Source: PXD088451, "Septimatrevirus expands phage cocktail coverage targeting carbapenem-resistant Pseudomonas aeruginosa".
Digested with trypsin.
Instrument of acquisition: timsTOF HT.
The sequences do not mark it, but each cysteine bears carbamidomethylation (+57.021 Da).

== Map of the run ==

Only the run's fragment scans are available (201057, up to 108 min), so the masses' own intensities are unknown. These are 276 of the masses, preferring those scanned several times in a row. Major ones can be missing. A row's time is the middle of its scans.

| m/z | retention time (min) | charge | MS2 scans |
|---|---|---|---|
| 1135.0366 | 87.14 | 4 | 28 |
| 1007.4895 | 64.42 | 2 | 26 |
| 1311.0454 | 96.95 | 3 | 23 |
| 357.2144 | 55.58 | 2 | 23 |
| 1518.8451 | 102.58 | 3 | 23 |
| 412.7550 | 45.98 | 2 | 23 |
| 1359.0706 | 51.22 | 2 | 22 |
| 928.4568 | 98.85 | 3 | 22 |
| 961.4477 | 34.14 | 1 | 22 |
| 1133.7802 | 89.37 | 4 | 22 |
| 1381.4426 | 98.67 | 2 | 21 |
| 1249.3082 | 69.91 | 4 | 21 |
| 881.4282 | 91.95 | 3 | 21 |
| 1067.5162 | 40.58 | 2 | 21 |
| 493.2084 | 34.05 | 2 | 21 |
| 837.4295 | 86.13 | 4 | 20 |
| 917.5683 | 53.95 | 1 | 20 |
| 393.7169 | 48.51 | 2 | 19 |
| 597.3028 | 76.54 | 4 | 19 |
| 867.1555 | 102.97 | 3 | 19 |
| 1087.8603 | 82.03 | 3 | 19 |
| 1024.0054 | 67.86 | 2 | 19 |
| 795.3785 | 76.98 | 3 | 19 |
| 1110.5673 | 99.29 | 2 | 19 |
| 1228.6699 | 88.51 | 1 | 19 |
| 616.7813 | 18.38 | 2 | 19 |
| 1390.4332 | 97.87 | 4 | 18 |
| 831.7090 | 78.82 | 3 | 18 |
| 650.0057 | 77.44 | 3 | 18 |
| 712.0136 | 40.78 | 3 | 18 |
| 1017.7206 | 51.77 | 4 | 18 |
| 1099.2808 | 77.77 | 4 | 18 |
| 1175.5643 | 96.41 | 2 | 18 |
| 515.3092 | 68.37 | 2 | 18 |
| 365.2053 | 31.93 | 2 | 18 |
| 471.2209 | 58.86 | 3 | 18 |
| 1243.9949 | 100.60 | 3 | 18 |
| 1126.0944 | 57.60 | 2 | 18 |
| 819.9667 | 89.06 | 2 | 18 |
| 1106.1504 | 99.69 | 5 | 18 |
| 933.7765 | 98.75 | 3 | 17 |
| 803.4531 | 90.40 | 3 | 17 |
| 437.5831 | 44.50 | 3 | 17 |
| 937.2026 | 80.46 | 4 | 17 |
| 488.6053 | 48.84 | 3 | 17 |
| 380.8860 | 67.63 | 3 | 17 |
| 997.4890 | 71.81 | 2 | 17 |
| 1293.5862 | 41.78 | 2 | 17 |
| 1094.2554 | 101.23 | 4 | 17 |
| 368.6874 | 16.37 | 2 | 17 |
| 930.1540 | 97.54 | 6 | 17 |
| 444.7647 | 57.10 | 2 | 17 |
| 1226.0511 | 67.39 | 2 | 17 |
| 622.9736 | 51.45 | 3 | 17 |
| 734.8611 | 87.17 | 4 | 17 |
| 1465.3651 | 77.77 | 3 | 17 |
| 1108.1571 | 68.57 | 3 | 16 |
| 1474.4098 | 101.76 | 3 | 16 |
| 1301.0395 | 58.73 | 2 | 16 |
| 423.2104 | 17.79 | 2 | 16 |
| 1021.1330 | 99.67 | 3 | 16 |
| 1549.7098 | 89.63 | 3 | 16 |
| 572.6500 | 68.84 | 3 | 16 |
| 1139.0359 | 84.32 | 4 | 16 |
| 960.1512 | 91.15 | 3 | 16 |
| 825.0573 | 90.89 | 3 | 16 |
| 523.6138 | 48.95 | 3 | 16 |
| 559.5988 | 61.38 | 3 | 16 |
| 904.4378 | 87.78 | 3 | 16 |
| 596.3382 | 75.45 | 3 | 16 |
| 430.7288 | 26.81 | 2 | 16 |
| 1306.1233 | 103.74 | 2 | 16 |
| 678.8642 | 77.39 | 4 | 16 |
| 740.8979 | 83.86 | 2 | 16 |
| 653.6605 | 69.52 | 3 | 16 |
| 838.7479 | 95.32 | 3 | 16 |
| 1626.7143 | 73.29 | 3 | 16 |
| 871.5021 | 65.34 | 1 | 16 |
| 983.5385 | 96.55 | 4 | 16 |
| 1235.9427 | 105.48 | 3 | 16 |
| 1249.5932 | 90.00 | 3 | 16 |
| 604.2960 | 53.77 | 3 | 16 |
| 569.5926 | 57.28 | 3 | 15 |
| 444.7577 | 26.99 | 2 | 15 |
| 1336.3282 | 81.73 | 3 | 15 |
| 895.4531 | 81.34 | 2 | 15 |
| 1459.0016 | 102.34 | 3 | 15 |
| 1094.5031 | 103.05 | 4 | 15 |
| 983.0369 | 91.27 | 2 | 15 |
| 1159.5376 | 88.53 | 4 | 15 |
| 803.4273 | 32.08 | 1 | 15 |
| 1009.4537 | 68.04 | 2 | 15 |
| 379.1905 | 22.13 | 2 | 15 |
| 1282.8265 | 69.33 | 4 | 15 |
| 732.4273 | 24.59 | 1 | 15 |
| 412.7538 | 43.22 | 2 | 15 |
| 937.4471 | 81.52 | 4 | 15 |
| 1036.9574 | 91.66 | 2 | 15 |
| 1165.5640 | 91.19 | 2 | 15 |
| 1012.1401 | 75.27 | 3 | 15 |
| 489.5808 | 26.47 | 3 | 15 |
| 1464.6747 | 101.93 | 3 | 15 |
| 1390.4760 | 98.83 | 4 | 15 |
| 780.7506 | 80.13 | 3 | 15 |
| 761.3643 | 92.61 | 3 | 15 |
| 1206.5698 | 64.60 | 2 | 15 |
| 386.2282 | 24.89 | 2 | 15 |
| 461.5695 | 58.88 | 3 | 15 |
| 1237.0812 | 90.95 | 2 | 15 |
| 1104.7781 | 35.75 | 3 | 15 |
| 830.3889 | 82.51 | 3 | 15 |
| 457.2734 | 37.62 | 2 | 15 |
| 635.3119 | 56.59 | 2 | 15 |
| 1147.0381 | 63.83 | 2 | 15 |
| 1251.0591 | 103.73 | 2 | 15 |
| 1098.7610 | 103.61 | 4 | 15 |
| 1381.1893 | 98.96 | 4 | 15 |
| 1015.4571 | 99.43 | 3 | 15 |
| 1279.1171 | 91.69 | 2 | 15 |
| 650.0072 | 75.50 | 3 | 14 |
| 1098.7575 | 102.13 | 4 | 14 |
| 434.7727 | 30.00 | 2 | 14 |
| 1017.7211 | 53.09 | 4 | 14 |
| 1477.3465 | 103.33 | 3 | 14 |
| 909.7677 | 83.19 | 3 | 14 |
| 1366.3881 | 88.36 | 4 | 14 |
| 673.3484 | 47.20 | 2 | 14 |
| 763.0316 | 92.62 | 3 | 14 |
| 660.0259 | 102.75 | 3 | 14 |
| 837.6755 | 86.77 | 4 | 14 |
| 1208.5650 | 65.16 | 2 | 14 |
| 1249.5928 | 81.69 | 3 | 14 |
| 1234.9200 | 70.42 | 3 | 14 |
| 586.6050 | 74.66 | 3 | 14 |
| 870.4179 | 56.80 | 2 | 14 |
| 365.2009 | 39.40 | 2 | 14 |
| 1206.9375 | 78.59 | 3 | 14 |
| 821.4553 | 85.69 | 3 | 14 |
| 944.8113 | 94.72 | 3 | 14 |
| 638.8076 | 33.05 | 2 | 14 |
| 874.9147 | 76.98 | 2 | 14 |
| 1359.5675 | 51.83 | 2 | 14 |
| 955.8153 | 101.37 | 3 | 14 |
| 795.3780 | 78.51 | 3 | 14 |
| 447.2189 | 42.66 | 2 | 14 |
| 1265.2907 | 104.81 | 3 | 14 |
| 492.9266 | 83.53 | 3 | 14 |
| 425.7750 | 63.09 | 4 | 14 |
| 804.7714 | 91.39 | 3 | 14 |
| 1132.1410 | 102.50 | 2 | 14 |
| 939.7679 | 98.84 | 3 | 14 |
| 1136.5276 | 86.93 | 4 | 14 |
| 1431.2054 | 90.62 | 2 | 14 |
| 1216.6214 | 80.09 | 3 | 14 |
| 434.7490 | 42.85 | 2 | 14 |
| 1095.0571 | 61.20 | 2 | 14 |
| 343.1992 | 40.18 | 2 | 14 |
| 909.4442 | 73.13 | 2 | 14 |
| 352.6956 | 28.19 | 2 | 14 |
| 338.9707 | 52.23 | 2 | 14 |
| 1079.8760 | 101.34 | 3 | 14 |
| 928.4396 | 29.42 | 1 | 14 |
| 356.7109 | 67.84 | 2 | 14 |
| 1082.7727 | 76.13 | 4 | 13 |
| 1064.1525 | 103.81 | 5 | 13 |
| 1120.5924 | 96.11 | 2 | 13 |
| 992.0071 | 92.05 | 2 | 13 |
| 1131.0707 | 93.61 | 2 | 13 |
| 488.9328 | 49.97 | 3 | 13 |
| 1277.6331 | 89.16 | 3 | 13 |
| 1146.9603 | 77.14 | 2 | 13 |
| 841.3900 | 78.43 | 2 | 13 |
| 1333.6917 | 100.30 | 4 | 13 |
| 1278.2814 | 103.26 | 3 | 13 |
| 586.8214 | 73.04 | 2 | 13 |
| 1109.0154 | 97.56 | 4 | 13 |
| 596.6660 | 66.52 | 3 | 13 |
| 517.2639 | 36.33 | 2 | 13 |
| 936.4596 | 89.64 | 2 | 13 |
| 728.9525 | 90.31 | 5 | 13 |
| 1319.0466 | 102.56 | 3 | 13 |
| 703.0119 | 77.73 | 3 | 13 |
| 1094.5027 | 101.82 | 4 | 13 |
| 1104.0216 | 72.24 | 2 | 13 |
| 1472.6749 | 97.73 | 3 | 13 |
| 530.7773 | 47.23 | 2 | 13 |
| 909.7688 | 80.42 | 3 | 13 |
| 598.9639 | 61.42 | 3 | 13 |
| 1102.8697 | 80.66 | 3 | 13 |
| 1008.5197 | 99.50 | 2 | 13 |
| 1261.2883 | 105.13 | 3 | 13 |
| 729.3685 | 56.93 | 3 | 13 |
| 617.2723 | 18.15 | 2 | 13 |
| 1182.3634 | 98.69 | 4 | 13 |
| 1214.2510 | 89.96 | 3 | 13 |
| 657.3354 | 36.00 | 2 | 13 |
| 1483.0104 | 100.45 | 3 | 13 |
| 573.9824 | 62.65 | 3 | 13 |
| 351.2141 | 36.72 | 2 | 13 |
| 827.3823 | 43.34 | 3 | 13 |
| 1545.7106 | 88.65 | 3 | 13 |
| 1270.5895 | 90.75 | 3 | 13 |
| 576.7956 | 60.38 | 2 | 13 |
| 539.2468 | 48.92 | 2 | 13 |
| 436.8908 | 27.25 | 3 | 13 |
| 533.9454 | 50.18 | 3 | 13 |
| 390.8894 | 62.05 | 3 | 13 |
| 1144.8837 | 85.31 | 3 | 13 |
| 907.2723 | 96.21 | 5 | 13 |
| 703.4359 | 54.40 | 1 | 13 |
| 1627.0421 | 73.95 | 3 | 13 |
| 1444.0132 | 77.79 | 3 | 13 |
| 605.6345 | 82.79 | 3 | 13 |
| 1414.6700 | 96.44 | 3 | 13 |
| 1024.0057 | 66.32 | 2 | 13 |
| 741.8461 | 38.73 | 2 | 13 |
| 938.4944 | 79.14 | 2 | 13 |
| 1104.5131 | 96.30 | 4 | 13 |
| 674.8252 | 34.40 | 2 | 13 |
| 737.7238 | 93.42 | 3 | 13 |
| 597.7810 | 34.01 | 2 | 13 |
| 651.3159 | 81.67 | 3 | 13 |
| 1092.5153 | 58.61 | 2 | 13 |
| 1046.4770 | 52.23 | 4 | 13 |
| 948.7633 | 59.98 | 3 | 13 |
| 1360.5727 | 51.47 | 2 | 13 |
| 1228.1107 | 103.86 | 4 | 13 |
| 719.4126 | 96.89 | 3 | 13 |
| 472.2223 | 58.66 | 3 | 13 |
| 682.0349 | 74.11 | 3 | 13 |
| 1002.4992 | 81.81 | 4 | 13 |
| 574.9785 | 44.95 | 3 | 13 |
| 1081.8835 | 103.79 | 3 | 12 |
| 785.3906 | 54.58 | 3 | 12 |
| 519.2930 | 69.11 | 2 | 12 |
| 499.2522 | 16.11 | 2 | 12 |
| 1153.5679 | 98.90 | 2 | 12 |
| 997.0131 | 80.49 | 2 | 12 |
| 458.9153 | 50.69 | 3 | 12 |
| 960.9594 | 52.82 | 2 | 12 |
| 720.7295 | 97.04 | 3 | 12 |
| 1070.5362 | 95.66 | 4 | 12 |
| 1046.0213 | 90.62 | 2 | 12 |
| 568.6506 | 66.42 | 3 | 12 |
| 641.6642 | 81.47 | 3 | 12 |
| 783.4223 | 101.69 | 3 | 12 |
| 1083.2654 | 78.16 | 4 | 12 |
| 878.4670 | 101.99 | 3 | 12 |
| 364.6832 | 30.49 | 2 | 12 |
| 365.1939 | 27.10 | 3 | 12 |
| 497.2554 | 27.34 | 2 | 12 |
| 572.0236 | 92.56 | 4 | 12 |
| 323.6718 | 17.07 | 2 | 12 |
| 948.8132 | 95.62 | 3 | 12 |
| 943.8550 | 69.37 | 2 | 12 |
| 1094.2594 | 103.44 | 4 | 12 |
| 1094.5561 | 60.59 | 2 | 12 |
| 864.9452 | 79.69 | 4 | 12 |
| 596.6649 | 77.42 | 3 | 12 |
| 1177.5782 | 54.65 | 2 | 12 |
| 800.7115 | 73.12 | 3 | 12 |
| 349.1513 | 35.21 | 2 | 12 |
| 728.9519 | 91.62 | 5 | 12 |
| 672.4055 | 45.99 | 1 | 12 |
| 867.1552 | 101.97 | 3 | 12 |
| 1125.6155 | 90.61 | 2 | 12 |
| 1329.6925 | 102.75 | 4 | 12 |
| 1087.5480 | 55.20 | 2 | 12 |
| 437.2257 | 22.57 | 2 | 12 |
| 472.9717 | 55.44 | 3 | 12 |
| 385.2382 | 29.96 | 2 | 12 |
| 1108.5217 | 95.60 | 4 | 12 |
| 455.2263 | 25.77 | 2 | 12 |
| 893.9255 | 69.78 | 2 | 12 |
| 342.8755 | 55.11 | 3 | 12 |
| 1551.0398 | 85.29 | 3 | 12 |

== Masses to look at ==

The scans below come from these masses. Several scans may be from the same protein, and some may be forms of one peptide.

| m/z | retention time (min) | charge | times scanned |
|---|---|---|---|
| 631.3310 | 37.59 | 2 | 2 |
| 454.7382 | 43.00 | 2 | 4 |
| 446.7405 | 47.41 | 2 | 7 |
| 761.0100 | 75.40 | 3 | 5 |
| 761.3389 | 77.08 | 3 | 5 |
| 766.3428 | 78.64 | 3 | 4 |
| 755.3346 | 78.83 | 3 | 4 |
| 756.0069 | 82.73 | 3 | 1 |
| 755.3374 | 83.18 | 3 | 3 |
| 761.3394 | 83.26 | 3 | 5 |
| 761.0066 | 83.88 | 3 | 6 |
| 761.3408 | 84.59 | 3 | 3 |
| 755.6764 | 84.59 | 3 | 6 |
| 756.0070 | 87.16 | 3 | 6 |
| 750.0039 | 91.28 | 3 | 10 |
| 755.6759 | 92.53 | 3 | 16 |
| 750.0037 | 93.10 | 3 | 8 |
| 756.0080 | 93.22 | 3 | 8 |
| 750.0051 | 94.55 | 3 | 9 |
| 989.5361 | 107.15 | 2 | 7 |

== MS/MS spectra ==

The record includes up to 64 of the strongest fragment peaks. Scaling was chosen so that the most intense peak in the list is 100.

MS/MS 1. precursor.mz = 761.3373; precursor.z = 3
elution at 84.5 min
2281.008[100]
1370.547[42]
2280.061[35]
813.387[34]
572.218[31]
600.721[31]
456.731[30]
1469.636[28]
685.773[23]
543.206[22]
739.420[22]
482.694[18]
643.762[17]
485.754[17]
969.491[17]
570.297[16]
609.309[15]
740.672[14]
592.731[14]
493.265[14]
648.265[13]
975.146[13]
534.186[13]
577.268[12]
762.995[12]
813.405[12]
Candidates, best first:
1. DN[+0.9840]GHQGEWM[+15.9949]AGLGVGFNFGGSK (60%)
2. DN[+0.9840]GHQGEW[+15.9949]MAGLGVGFNFGGSK (10%)
3. DN[+0.9840]GH[+15.9949]QGEWMAGLGVGFNFGGSK (5%)
The peaks do not settle the modification site.
Peak identities (top candidate):
- 456.731: y9++
- 570.297: y12++
- 572.218: b10++
- 600.721: b11++
- 609.309: y6
- 648.265: b12-H2O++
- 685.773: b13++
- 813.387: y8
- 969.491: y10
- 1370.547: b13
- 1469.636: b14

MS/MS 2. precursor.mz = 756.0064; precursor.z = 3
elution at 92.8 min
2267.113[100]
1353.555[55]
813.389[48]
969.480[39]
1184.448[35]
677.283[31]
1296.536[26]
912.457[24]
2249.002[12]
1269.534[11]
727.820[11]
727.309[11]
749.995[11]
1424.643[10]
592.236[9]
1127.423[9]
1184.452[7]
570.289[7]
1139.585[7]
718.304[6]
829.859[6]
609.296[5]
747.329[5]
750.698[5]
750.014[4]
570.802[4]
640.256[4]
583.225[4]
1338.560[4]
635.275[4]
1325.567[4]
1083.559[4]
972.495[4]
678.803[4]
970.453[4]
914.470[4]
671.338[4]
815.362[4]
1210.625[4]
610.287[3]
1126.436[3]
Candidates, best first:
1. DN[+0.9840]GHQGEWMAGLGVGFNFGGSK (60%)
2. DNGHQGEWMAGLGVGFNFGGSK via the M+1 peak (20%)
A deamidated peptide is hard to tell from a heavier isotope of the unmodified one.
Peak identities (top candidate):
- 570.289: y12++
- 609.296: y6
- 640.256: b12-H2O++
- 671.338: y14++
- 718.304: b14-H2O++
- 727.309: b14++
- 749.995: precursor-H2O+++
- 813.389: y8
- 912.457: y9
- 969.480: y10
- 1127.423: b10
- 1139.585: y12
- 1184.448: b11
- 1210.625: y13

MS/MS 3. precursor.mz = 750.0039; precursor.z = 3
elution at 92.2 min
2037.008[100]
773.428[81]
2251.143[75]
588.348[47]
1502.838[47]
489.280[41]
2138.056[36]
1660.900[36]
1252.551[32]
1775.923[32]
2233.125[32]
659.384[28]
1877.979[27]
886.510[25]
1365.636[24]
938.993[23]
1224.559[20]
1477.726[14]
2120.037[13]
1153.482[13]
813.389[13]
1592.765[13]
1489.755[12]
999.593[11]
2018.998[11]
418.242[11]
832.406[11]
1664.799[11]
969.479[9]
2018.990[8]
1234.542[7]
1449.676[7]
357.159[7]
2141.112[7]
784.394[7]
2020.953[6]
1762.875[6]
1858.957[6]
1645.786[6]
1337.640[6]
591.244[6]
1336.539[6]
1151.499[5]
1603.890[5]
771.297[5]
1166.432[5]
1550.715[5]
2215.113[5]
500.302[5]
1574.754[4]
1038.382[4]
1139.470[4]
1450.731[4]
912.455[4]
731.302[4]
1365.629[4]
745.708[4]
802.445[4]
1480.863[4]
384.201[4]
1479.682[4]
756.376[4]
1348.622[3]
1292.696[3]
Candidates, best first:
1. DN[-17.0265]GHQGEWMAGLGVGFNFGGSK (25%)
2. DNGHQ[-17.0265]GEWMAGLGVGFNFGGSK (10%)
The peaks do not settle the modification site.
Peak identities (top candidate):
- 813.389: y8
- 912.455: y9
- 969.479: y10
- 1038.382: b9
- 1166.432: b11
- 1336.539: b13

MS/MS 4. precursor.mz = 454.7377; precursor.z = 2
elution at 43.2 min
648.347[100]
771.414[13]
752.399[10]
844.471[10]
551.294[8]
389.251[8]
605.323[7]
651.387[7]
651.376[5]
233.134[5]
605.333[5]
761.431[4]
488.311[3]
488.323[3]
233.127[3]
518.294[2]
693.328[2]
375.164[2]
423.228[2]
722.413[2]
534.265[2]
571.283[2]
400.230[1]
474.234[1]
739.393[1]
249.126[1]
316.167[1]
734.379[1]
Candidates, best first:
1. M[+15.9949]LPQTFR (98%)
Peak identities:
- 233.134: a2
- 316.167: y5-NH3++
- 423.228: y3
- 474.234: internal PQTF
- 534.265: y4-NH3
- 551.294: y4
- 648.347: y5
- 761.431: y6

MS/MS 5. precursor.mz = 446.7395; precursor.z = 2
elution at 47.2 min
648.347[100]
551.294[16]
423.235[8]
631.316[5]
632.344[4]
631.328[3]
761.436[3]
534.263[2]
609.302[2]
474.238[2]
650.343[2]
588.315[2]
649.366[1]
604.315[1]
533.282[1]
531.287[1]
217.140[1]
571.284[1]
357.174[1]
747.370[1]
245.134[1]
Relative to scan 4, the neutral mass is about 16.00 Da lighter. The peaks in common include that scan's y3, y4, y5 and y6.
Candidates, best first:
1. MLPQTFR (99%)
Peak identities:
- 217.140: a2
- 245.134: b2
- 423.235: y3
- 474.238: internal PQTF
- 533.282: y4-H2O
- 534.263: y4-NH3
- 551.294: y4
- 571.284: b5
- 631.316: y5-NH3
- 648.347: y5
- 761.436: y6

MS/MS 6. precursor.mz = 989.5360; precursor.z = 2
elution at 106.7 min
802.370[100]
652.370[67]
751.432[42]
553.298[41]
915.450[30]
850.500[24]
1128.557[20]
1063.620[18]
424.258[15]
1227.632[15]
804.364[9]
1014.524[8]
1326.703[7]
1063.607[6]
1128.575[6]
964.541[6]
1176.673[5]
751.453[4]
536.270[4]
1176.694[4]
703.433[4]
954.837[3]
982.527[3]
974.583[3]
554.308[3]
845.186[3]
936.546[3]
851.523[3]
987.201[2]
Candidates, best first:
1. EGVIVRPVAGYGM[+15.9949]PTFLR (25%)
Peak identities:
- 751.453: b7
- 850.500: b8
- 1128.557: y10
- 1227.632: y11

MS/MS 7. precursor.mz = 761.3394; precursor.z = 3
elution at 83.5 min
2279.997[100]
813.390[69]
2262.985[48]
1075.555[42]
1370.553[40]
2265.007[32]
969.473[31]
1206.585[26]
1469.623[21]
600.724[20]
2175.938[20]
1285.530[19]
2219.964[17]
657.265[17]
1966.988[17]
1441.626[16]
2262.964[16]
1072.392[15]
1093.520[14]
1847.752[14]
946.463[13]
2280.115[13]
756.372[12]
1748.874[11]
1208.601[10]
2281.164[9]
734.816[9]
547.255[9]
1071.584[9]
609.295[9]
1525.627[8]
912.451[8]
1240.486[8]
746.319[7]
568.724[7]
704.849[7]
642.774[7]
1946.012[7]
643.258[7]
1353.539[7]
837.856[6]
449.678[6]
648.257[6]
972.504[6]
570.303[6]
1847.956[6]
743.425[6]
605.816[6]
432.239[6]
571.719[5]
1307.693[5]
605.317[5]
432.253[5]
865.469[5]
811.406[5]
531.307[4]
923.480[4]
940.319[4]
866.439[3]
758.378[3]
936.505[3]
Candidates, best first:
1. DN[+0.9840]GHQGEWM[+15.9949]AGLGVGFNFGGSK (65%)
2. DN[+0.9840]GHQGEW[+15.9949]MAGLGVGFNFGGSK (10%)
3. DN[+0.9840]GH[+15.9949]QGEWMAGLGVGFNFGGSK (5%)
The peaks do not settle the modification site.
Peak identities (top candidate):
- 570.303: y12++
- 600.724: b11++
- 605.816: y13++
- 609.295: y6
- 648.257: b12-H2O++
- 657.265: b12++
- 756.372: y7
- 813.390: y8
- 912.451: y9
- 969.473: y10
- 1072.392: b9
- 1353.539: b13-NH3
- 1370.553: b13
- 1441.626: a14
- 1469.623: b14

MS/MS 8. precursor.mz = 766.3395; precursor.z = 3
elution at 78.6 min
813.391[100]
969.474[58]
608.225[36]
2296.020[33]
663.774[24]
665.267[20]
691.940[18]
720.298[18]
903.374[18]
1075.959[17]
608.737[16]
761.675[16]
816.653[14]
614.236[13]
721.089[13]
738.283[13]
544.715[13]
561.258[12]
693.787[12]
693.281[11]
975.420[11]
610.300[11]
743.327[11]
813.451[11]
Candidates, best first:
1. DNGHQGEW[+31.9898]MAGLGVGFNFGGSK (25%)
2. DNGHQGEWM[+31.9898]AGLGVGFNFGGSK (15%)
The peaks do not settle the modification site.
Peak identities (top candidate):
- 608.225: b11++
- 693.281: b13++
- 693.787: b13++ 13C
- 738.283: b7
- 813.391: y8
- 969.474: y10
- 975.420: b18++
- 1075.959: b21++

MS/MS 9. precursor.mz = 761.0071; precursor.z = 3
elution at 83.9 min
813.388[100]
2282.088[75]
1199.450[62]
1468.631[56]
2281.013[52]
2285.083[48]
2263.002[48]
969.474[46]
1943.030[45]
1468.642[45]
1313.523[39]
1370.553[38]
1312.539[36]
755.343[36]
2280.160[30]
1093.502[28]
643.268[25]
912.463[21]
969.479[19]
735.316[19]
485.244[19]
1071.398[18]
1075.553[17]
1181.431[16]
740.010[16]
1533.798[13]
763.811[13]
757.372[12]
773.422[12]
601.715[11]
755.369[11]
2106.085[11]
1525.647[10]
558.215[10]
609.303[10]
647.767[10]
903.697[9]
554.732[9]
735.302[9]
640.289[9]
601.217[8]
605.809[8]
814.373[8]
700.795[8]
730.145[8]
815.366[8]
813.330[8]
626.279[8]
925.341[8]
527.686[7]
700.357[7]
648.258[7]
Candidates, best first:
1. DNGHQGEWM[+15.9949]AGLGVGFNFGGSK (90%)
Peak identities:
- 485.244: y10++
- 527.686: b9-NH3++
- 605.809: y13++
- 609.303: y6
- 647.767: b12-H2O++
- 648.258: b12-NH3++
- 755.343: precursor-NH3+++
- 813.388: y8
- 912.463: y9
- 969.479: y10
- 1071.398: b9
- 1181.431: b11-H2O
- 1199.450: b11
- 1312.539: b12
- 1468.631: b14
- 1525.647: b15
- 2281.013: precursor

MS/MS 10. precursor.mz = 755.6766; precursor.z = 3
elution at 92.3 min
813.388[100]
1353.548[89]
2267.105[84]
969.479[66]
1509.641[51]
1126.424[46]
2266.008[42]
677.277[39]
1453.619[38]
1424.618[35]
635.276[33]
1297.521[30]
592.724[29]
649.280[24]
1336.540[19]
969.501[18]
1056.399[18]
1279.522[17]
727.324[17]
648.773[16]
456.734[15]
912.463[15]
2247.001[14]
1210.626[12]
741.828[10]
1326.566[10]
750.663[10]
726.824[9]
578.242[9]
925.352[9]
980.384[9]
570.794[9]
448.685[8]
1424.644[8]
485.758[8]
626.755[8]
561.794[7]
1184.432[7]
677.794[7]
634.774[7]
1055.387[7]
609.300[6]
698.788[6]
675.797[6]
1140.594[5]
Relative to scan 9, the neutral mass is about 15.99 Da lighter. Shared peaks include that scan's y6, y8, y9 and y10. Shifted by that mass: scan 9's b9 to 1055.387, b15 to 1509.641.
Candidates, best first:
1. DNGHQGEWMAGLGVGFNFGGSK (90%)
Peak identities:
- 456.734: y9++
- 609.300: y6
- 648.773: b12++
- 649.280: b12++ 13C
- 677.277: b13++
- 726.824: b14++
- 727.324: b14++ 13C
- 813.388: y8
- 912.463: y9
- 969.479: y10
- 1055.387: b9
- 1126.424: b10
- 1210.626: y13
- 1279.522: b12-NH3
- 1336.540: b13-NH3
- 1353.548: b13
- 1509.641: b15

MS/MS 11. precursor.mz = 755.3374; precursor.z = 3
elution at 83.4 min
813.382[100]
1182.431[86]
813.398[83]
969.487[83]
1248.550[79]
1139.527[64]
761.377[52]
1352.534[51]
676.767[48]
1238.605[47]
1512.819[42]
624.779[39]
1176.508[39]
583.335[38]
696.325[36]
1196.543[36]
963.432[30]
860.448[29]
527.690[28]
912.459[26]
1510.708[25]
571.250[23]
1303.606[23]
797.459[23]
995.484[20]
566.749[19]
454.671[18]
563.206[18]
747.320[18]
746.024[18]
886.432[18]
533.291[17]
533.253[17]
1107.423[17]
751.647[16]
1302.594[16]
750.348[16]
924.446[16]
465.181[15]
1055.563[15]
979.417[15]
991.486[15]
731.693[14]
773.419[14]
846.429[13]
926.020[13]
Candidates, best first:
1. DN[-17.0265]GHQGEWM[+15.9949]AGLGVGFNFGGSK (25%)
2. DNGHQ[-17.0265]GEWM[+15.9949]AGLGVGFNFGGSK (10%)
The peaks do not settle the modification site.
Peak identities (top candidate):
- 527.690: b9++
- 563.206: b10++
- 676.767: b13++
- 813.382: y8
- 912.459: y9
- 969.487: y10
- 1182.431: b11
- 1352.534: b13

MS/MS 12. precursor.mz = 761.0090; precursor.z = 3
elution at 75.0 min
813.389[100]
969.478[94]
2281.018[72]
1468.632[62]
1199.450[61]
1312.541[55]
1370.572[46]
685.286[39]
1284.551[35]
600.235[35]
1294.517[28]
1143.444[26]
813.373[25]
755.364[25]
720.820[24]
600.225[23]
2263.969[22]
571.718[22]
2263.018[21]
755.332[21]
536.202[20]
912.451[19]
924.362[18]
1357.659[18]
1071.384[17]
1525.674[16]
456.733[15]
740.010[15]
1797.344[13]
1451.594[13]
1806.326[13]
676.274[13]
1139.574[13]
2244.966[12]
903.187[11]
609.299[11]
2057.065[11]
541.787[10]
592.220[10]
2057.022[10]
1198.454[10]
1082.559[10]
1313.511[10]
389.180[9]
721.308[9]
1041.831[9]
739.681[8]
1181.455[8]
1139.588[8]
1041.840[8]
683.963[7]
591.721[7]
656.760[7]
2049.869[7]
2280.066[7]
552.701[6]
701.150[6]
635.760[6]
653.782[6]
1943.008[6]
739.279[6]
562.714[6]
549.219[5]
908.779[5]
Same precursor as scan 9, but 9 min earlier. The peaks in common include that scan's b9, b11, b12, b14, y6, y8, y9 and y10.
Candidates, best first:
1. DNGHQGEWM[+15.9949]AGLGVGFNFGGSK (90%)
Peak identities:
- 456.733: y9++
- 536.202: b9++
- 541.787: y11++
- 562.714: b10-H2O++
- 571.718: b10++
- 591.721: b11-NH3++
- 592.220: b6-NH3
- 600.235: b11++
- 609.299: y6
- 676.274: b13-H2O++
- 685.286: b13++
- 739.681: precursor-CH4SO+++
- 740.010: precursor-CH4SO+++ 13C
- 755.332: precursor-NH3+++
- 813.389: y8
- 912.451: y9
- 924.362: b8
- 969.478: y10
- 1071.384: b9
- 1082.559: y11
- 1139.588: y12
- 1181.455: b11-H2O
- 1199.450: b11
- 1284.551: a12
- 1294.517: b12-H2O
- 1312.541: b12
- 1357.659: y14
- 1451.594: b14-NH3
- 1468.632: b14
- 2281.018: precursor

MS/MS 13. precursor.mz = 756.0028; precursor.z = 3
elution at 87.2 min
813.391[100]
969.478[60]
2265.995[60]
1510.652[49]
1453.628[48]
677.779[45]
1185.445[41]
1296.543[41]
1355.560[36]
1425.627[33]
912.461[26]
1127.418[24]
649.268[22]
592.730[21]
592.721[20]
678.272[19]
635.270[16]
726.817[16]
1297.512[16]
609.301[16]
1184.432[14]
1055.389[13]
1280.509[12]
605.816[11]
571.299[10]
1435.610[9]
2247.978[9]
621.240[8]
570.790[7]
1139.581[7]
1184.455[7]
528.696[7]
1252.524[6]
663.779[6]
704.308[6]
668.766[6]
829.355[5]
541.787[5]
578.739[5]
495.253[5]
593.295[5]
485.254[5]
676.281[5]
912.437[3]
Compared with scan 10, the neutral mass is about 0.98 Da heavier. The peaks in common include that scan's y6, y8, y9 and y10. Moved by the same mass, divided by the ion's charge: scan 10's b10 to 1127.418, b12++ to 649.268, b13++ to 677.779.
Candidates, best first:
1. DN[+0.9840]GHQGEWMAGLGVGFNFGGSK (75%)
Peak identities:
- 495.253: y5
- 528.696: b9++
- 541.787: y11++
- 592.721: b11++
- 605.816: y13++
- 609.301: y6
- 649.268: b12++
- 668.766: b13-H2O++
- 677.779: b13++
- 813.391: y8
- 829.355: b16++
- 912.437: y18-H2O++
- 912.461: y9
- 969.478: y10
- 1127.418: b10
- 1139.581: y12
- 1184.432: b11
- 1280.509: b12-NH3
- 1297.512: b12
- 1425.627: a14
- 1435.610: b14-H2O
- 1453.628: b14
- 1510.652: b15
- 2265.995: precursor

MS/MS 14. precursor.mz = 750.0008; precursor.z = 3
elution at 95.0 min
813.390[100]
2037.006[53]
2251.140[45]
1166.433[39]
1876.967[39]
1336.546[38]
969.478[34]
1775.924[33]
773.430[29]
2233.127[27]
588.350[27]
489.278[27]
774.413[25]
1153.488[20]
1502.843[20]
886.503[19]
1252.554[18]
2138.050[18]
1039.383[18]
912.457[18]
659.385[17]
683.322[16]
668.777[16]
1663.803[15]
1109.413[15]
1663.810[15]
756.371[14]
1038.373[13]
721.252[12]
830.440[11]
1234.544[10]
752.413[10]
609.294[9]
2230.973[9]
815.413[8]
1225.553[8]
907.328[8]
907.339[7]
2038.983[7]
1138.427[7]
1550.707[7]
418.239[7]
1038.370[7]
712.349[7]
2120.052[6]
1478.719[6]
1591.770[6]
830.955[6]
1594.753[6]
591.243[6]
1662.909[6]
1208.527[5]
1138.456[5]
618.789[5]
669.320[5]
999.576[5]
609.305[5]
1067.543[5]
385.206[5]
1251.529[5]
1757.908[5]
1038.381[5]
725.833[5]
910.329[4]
Candidates, best first:
1. DN[-17.0265]GHQGEWMAGLGVGFNFGGSK (25%)
2. DNGHQ[-17.0265]GEWMAGLGVGFNFGGSK (10%)
The peaks do not settle the modification site.
Peak identities (top candidate):
- 609.294: y6
- 668.777: b13++
- 721.252: b7
- 756.371: y7
- 813.390: y8
- 907.328: b8
- 912.457: y9
- 969.478: y10
- 1038.373: b9
- 1109.413: b10
- 1166.433: b11
- 1336.546: b13

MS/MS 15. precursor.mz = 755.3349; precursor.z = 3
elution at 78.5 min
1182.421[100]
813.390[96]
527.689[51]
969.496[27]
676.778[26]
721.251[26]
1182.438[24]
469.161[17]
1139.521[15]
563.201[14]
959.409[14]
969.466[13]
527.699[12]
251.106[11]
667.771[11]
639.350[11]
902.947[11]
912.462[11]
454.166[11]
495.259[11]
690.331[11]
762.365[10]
Candidates, best first:
1. DN[-17.0265]GHQGEWM[+15.9949]AGLGVGFNFGGSK (25%)
2. DNGHQ[-17.0265]GEWM[+15.9949]AGLGVGFNFGGSK (10%)
The peaks do not settle the modification site.
Peak identities (top candidate):
- 454.166: b8++
- 495.259: y5
- 527.689: b9++
- 563.201: b10++
- 667.771: b13-H2O++
- 676.778: b13++
- 721.251: b7
- 813.390: y8
- 912.462: y9
- 969.466: y10
- 1182.421: b11

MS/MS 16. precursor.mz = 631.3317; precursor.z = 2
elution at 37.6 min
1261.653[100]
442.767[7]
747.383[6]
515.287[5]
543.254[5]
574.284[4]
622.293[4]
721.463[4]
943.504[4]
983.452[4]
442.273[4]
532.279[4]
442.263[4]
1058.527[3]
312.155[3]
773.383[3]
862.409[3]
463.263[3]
Candidates, best first:
1. RFEVSQPVDGK (80%)
Peak identities:
- 515.287: y5
- 532.279: b4
- 747.383: b6
- 943.504: b8
- 1058.527: b9
- 1261.653: precursor

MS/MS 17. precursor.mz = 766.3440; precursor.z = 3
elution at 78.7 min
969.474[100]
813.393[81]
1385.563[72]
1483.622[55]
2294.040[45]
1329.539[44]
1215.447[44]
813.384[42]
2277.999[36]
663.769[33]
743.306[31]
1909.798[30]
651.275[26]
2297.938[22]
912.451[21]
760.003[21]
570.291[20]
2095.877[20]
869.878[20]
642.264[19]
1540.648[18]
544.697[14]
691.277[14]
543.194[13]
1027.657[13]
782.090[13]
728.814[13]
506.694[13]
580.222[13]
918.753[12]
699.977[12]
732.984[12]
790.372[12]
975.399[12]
Candidates, best first:
1. DNGHQGEW[+15.9949]M[+15.9949]AGLGVGFNFGGSK (25%)
2. DNGH[+15.9949]QGEWM[+15.9949]AGLGVGFNFGGSK (10%)
The peaks do not settle the modification site.
Peak identities (top candidate):
- 570.291: y12++
- 813.393: y8
- 912.451: y9
- 969.474: y10
- 975.399: b18++
- 1215.447: b11
- 1385.563: b13

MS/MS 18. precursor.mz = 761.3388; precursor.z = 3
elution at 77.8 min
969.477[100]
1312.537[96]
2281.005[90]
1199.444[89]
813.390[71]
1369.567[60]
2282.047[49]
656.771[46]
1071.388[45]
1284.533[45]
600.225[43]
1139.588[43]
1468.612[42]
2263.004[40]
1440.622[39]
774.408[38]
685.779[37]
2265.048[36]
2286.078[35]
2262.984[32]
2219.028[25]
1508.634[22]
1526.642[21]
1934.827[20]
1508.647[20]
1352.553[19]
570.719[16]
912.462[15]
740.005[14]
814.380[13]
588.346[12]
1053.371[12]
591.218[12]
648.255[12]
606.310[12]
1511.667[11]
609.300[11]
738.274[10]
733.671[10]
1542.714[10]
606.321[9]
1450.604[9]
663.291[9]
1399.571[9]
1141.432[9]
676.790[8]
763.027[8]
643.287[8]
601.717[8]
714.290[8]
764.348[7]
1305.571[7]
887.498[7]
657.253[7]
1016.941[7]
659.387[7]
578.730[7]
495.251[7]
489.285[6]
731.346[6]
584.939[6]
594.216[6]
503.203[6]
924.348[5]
Candidates, best first:
1. DNGHQGEWM[+15.9949]AGLGVGFNFGGSK via the M+1 peak (80%)
Peak identities:
- 495.251: y5
- 591.218: b6-H2O
- 600.225: b11++
- 609.300: y6
- 648.255: b12-NH3++
- 656.771: b12++
- 738.274: b7
- 813.390: y8
- 912.462: y9
- 924.348: b8
- 969.477: y10
- 1053.371: b9-H2O
- 1071.388: b9
- 1139.588: y12
- 1199.444: b11
- 1284.533: a12
- 1312.537: b12
- 1352.553: b13-NH3
- 1369.567: b13
- 1440.622: a14
- 1450.604: b14-H2O
- 1468.612: b14
- 1508.634: b15-NH3
- 2281.005: precursor

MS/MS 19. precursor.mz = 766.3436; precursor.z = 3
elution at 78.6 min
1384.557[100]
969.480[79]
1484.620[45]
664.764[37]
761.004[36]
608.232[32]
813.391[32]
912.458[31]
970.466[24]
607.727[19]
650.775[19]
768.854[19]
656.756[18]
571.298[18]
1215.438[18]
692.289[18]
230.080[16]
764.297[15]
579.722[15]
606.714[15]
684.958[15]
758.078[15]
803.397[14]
Candidates, best first:
1. DNGHQGEW[+15.9949]M[+15.9949]AGLGVGFNFGGSK (25%)
2. DNGH[+15.9949]QGEWM[+15.9949]AGLGVGFNFGGSK (10%)
The peaks do not settle the modification site.
Peak identities (top candidate):
- 230.080: b2
- 579.722: b10++
- 608.232: b11++
- 664.764: b12++
- 813.391: y8
- 912.458: y9
- 969.480: y10
- 1215.438: b11
- 1484.620: b14

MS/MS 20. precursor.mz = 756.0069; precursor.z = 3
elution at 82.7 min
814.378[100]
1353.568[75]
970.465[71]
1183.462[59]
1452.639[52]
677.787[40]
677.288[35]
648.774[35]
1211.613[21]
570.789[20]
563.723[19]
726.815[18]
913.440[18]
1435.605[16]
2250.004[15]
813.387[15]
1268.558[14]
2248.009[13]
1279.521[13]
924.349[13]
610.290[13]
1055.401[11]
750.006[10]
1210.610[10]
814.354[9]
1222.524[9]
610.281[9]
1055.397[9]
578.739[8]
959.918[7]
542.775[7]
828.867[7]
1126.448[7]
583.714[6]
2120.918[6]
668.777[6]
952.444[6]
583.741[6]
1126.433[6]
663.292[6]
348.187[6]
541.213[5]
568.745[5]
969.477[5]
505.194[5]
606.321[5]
Compared with scan 10, the neutral mass is about 0.99 Da heavier. The peaks in common include that scan's b9, b10, b12++, b13, b13++ and b14++. Moved by the same mass: scan 10's y6 to 610.281, y8 to 814.378, y9 to 913.440, y10 to 970.465, y13 to 1211.613.
Candidates, best first:
1. DNGHQGEWMAGLGVGFN[+0.9840]FGGSK (85%)
Peak identities:
- 348.187: y4
- 563.723: b10++
- 570.789: y12++
- 583.714: b11-NH3++
- 610.281: y6
- 648.774: b12++
- 668.777: b13-NH3++
- 677.288: b13++
- 677.787: b13++ 13C
- 726.815: b14++
- 750.006: precursor-H2O+++
- 814.378: y8
- 828.867: b16++
- 913.440: y9
- 924.349: b8
- 952.444: y10-H2O
- 959.918: b18++
- 970.465: y10
- 1055.401: b9
- 1126.433: b10
- 1183.462: b11
- 1211.613: y13
- 1279.521: b12-NH3
- 1353.568: b13
- 1435.605: b14-NH3
- 1452.639: b14

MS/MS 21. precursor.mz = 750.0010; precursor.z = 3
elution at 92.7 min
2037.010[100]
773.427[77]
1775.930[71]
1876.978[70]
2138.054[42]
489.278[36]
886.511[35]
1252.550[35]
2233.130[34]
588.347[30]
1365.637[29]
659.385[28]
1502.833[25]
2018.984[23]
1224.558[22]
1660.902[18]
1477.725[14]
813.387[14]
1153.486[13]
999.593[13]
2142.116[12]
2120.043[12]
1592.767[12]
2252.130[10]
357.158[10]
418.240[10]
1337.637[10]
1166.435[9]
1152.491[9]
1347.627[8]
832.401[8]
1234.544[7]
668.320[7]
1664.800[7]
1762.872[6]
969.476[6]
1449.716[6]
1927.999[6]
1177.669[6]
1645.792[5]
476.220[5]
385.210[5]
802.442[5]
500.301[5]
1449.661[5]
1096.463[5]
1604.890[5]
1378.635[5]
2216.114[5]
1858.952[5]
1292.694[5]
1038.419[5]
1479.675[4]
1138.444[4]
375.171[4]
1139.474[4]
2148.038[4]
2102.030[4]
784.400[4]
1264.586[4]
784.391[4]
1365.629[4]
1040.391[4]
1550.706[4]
Candidates, best first: no confident match

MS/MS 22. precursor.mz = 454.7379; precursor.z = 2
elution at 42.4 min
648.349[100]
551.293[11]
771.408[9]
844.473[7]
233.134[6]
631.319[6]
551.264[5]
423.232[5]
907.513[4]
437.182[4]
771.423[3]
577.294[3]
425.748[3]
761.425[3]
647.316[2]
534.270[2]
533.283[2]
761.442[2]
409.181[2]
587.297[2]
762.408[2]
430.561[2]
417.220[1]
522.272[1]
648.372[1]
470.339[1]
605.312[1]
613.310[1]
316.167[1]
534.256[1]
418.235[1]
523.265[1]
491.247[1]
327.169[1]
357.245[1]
The same precursor as scan 4. Shared peaks include that scan's y3, y4, y5 and y6.
Candidates, best first:
1. M[+15.9949]LPQTFR (99%)
Peak identities:
- 233.134: a2
- 316.167: y5-NH3++
- 423.232: y3
- 533.283: y4-H2O
- 534.270: y4-NH3
- 551.293: y4
- 587.297: b5
- 631.319: y5-NH3
- 648.349: y5
- 761.425: y6

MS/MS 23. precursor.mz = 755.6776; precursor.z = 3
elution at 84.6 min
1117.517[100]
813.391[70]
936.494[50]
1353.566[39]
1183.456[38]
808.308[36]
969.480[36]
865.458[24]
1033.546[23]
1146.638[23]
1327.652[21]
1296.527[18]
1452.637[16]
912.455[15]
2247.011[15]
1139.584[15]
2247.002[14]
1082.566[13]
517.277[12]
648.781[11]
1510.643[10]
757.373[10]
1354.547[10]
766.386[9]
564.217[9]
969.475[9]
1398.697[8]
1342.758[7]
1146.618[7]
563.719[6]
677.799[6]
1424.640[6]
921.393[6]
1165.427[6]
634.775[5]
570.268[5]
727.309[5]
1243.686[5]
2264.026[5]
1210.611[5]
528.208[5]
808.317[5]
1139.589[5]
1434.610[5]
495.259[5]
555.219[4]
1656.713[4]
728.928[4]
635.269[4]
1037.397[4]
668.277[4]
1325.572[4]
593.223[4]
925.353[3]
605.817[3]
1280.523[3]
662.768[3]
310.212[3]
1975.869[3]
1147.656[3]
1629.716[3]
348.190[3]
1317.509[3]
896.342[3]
Same precursor as scan 10, but 8 min earlier. The peaks in common include scan 10's b12++, b13, y8, y9, y10 and y13.
Candidates, best first:
1. DNGHQGEWMAGLGVGFNFGGSK (90%)
Peak identities:
- 348.190: y4
- 495.259: y5
- 528.208: b9++
- 555.219: b10-NH3++
- 563.719: b10++
- 605.817: y13++
- 648.781: b12++
- 668.277: b13-H2O++
- 813.391: y8
- 912.455: y9
- 969.480: y10
- 1037.397: b9-H2O
- 1082.566: y11
- 1139.584: y12
- 1165.427: b11-H2O
- 1183.456: b11
- 1210.611: y13
- 1296.527: b12
- 1325.572: a13
- 1353.566: b13
- 1424.640: a14
- 1434.610: b14-H2O
- 1452.637: b14
- 1656.713: b16

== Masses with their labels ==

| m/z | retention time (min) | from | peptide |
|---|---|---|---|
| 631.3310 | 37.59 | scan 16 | RFEVSQPVDGK (uncertain) |
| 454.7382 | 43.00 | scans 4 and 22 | M[+15.9949]LPQTFR |
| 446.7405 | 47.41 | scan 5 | MLPQTFR |
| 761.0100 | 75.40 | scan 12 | DNGHQGEWM[+15.9949]AGLGVGFNFGGSK |
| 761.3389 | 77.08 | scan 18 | DNGHQGEWM[+15.9949]AGLGVGFNFGGSK via the M+1 peak (uncertain) |
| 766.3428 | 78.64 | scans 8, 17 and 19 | DNGHQGEW[+31.9898]MAGLGVGFNFGGSK (only a guess) |
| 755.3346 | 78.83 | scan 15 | DN[-17.0265]GHQGEWM[+15.9949]AGLGVGFNFGGSK (only a guess) |
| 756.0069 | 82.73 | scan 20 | DNGHQGEWMAGLGVGFN[+0.9840]FGGSK |
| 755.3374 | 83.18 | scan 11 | DN[-17.0265]GHQGEWM[+15.9949]AGLGVGFNFGGSK (only a guess) |
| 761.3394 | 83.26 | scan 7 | DN[+0.9840]GHQGEWM[+15.9949]AGLGVGFNFGGSK (uncertain) |
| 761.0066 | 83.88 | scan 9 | DNGHQGEWM[+15.9949]AGLGVGFNFGGSK |
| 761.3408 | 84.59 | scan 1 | DN[+0.9840]GHQGEWM[+15.9949]AGLGVGFNFGGSK (uncertain) |
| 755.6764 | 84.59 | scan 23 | DNGHQGEWMAGLGVGFNFGGSK |
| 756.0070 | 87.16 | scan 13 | DN[+0.9840]GHQGEWMAGLGVGFNFGGSK (uncertain) |
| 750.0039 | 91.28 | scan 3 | DN[-17.0265]GHQGEWMAGLGVGFNFGGSK (only a guess) |
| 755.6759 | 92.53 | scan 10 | DNGHQGEWMAGLGVGFNFGGSK |
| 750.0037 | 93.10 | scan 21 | no label |
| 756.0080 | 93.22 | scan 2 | DN[+0.9840]GHQGEWMAGLGVGFNFGGSK (uncertain) |
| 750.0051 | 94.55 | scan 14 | DN[-17.0265]GHQGEWMAGLGVGFNFGGSK (only a guess) |
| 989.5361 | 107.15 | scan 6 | EGVIVRPVAGYGM[+15.9949]PTFLR (only a guess) |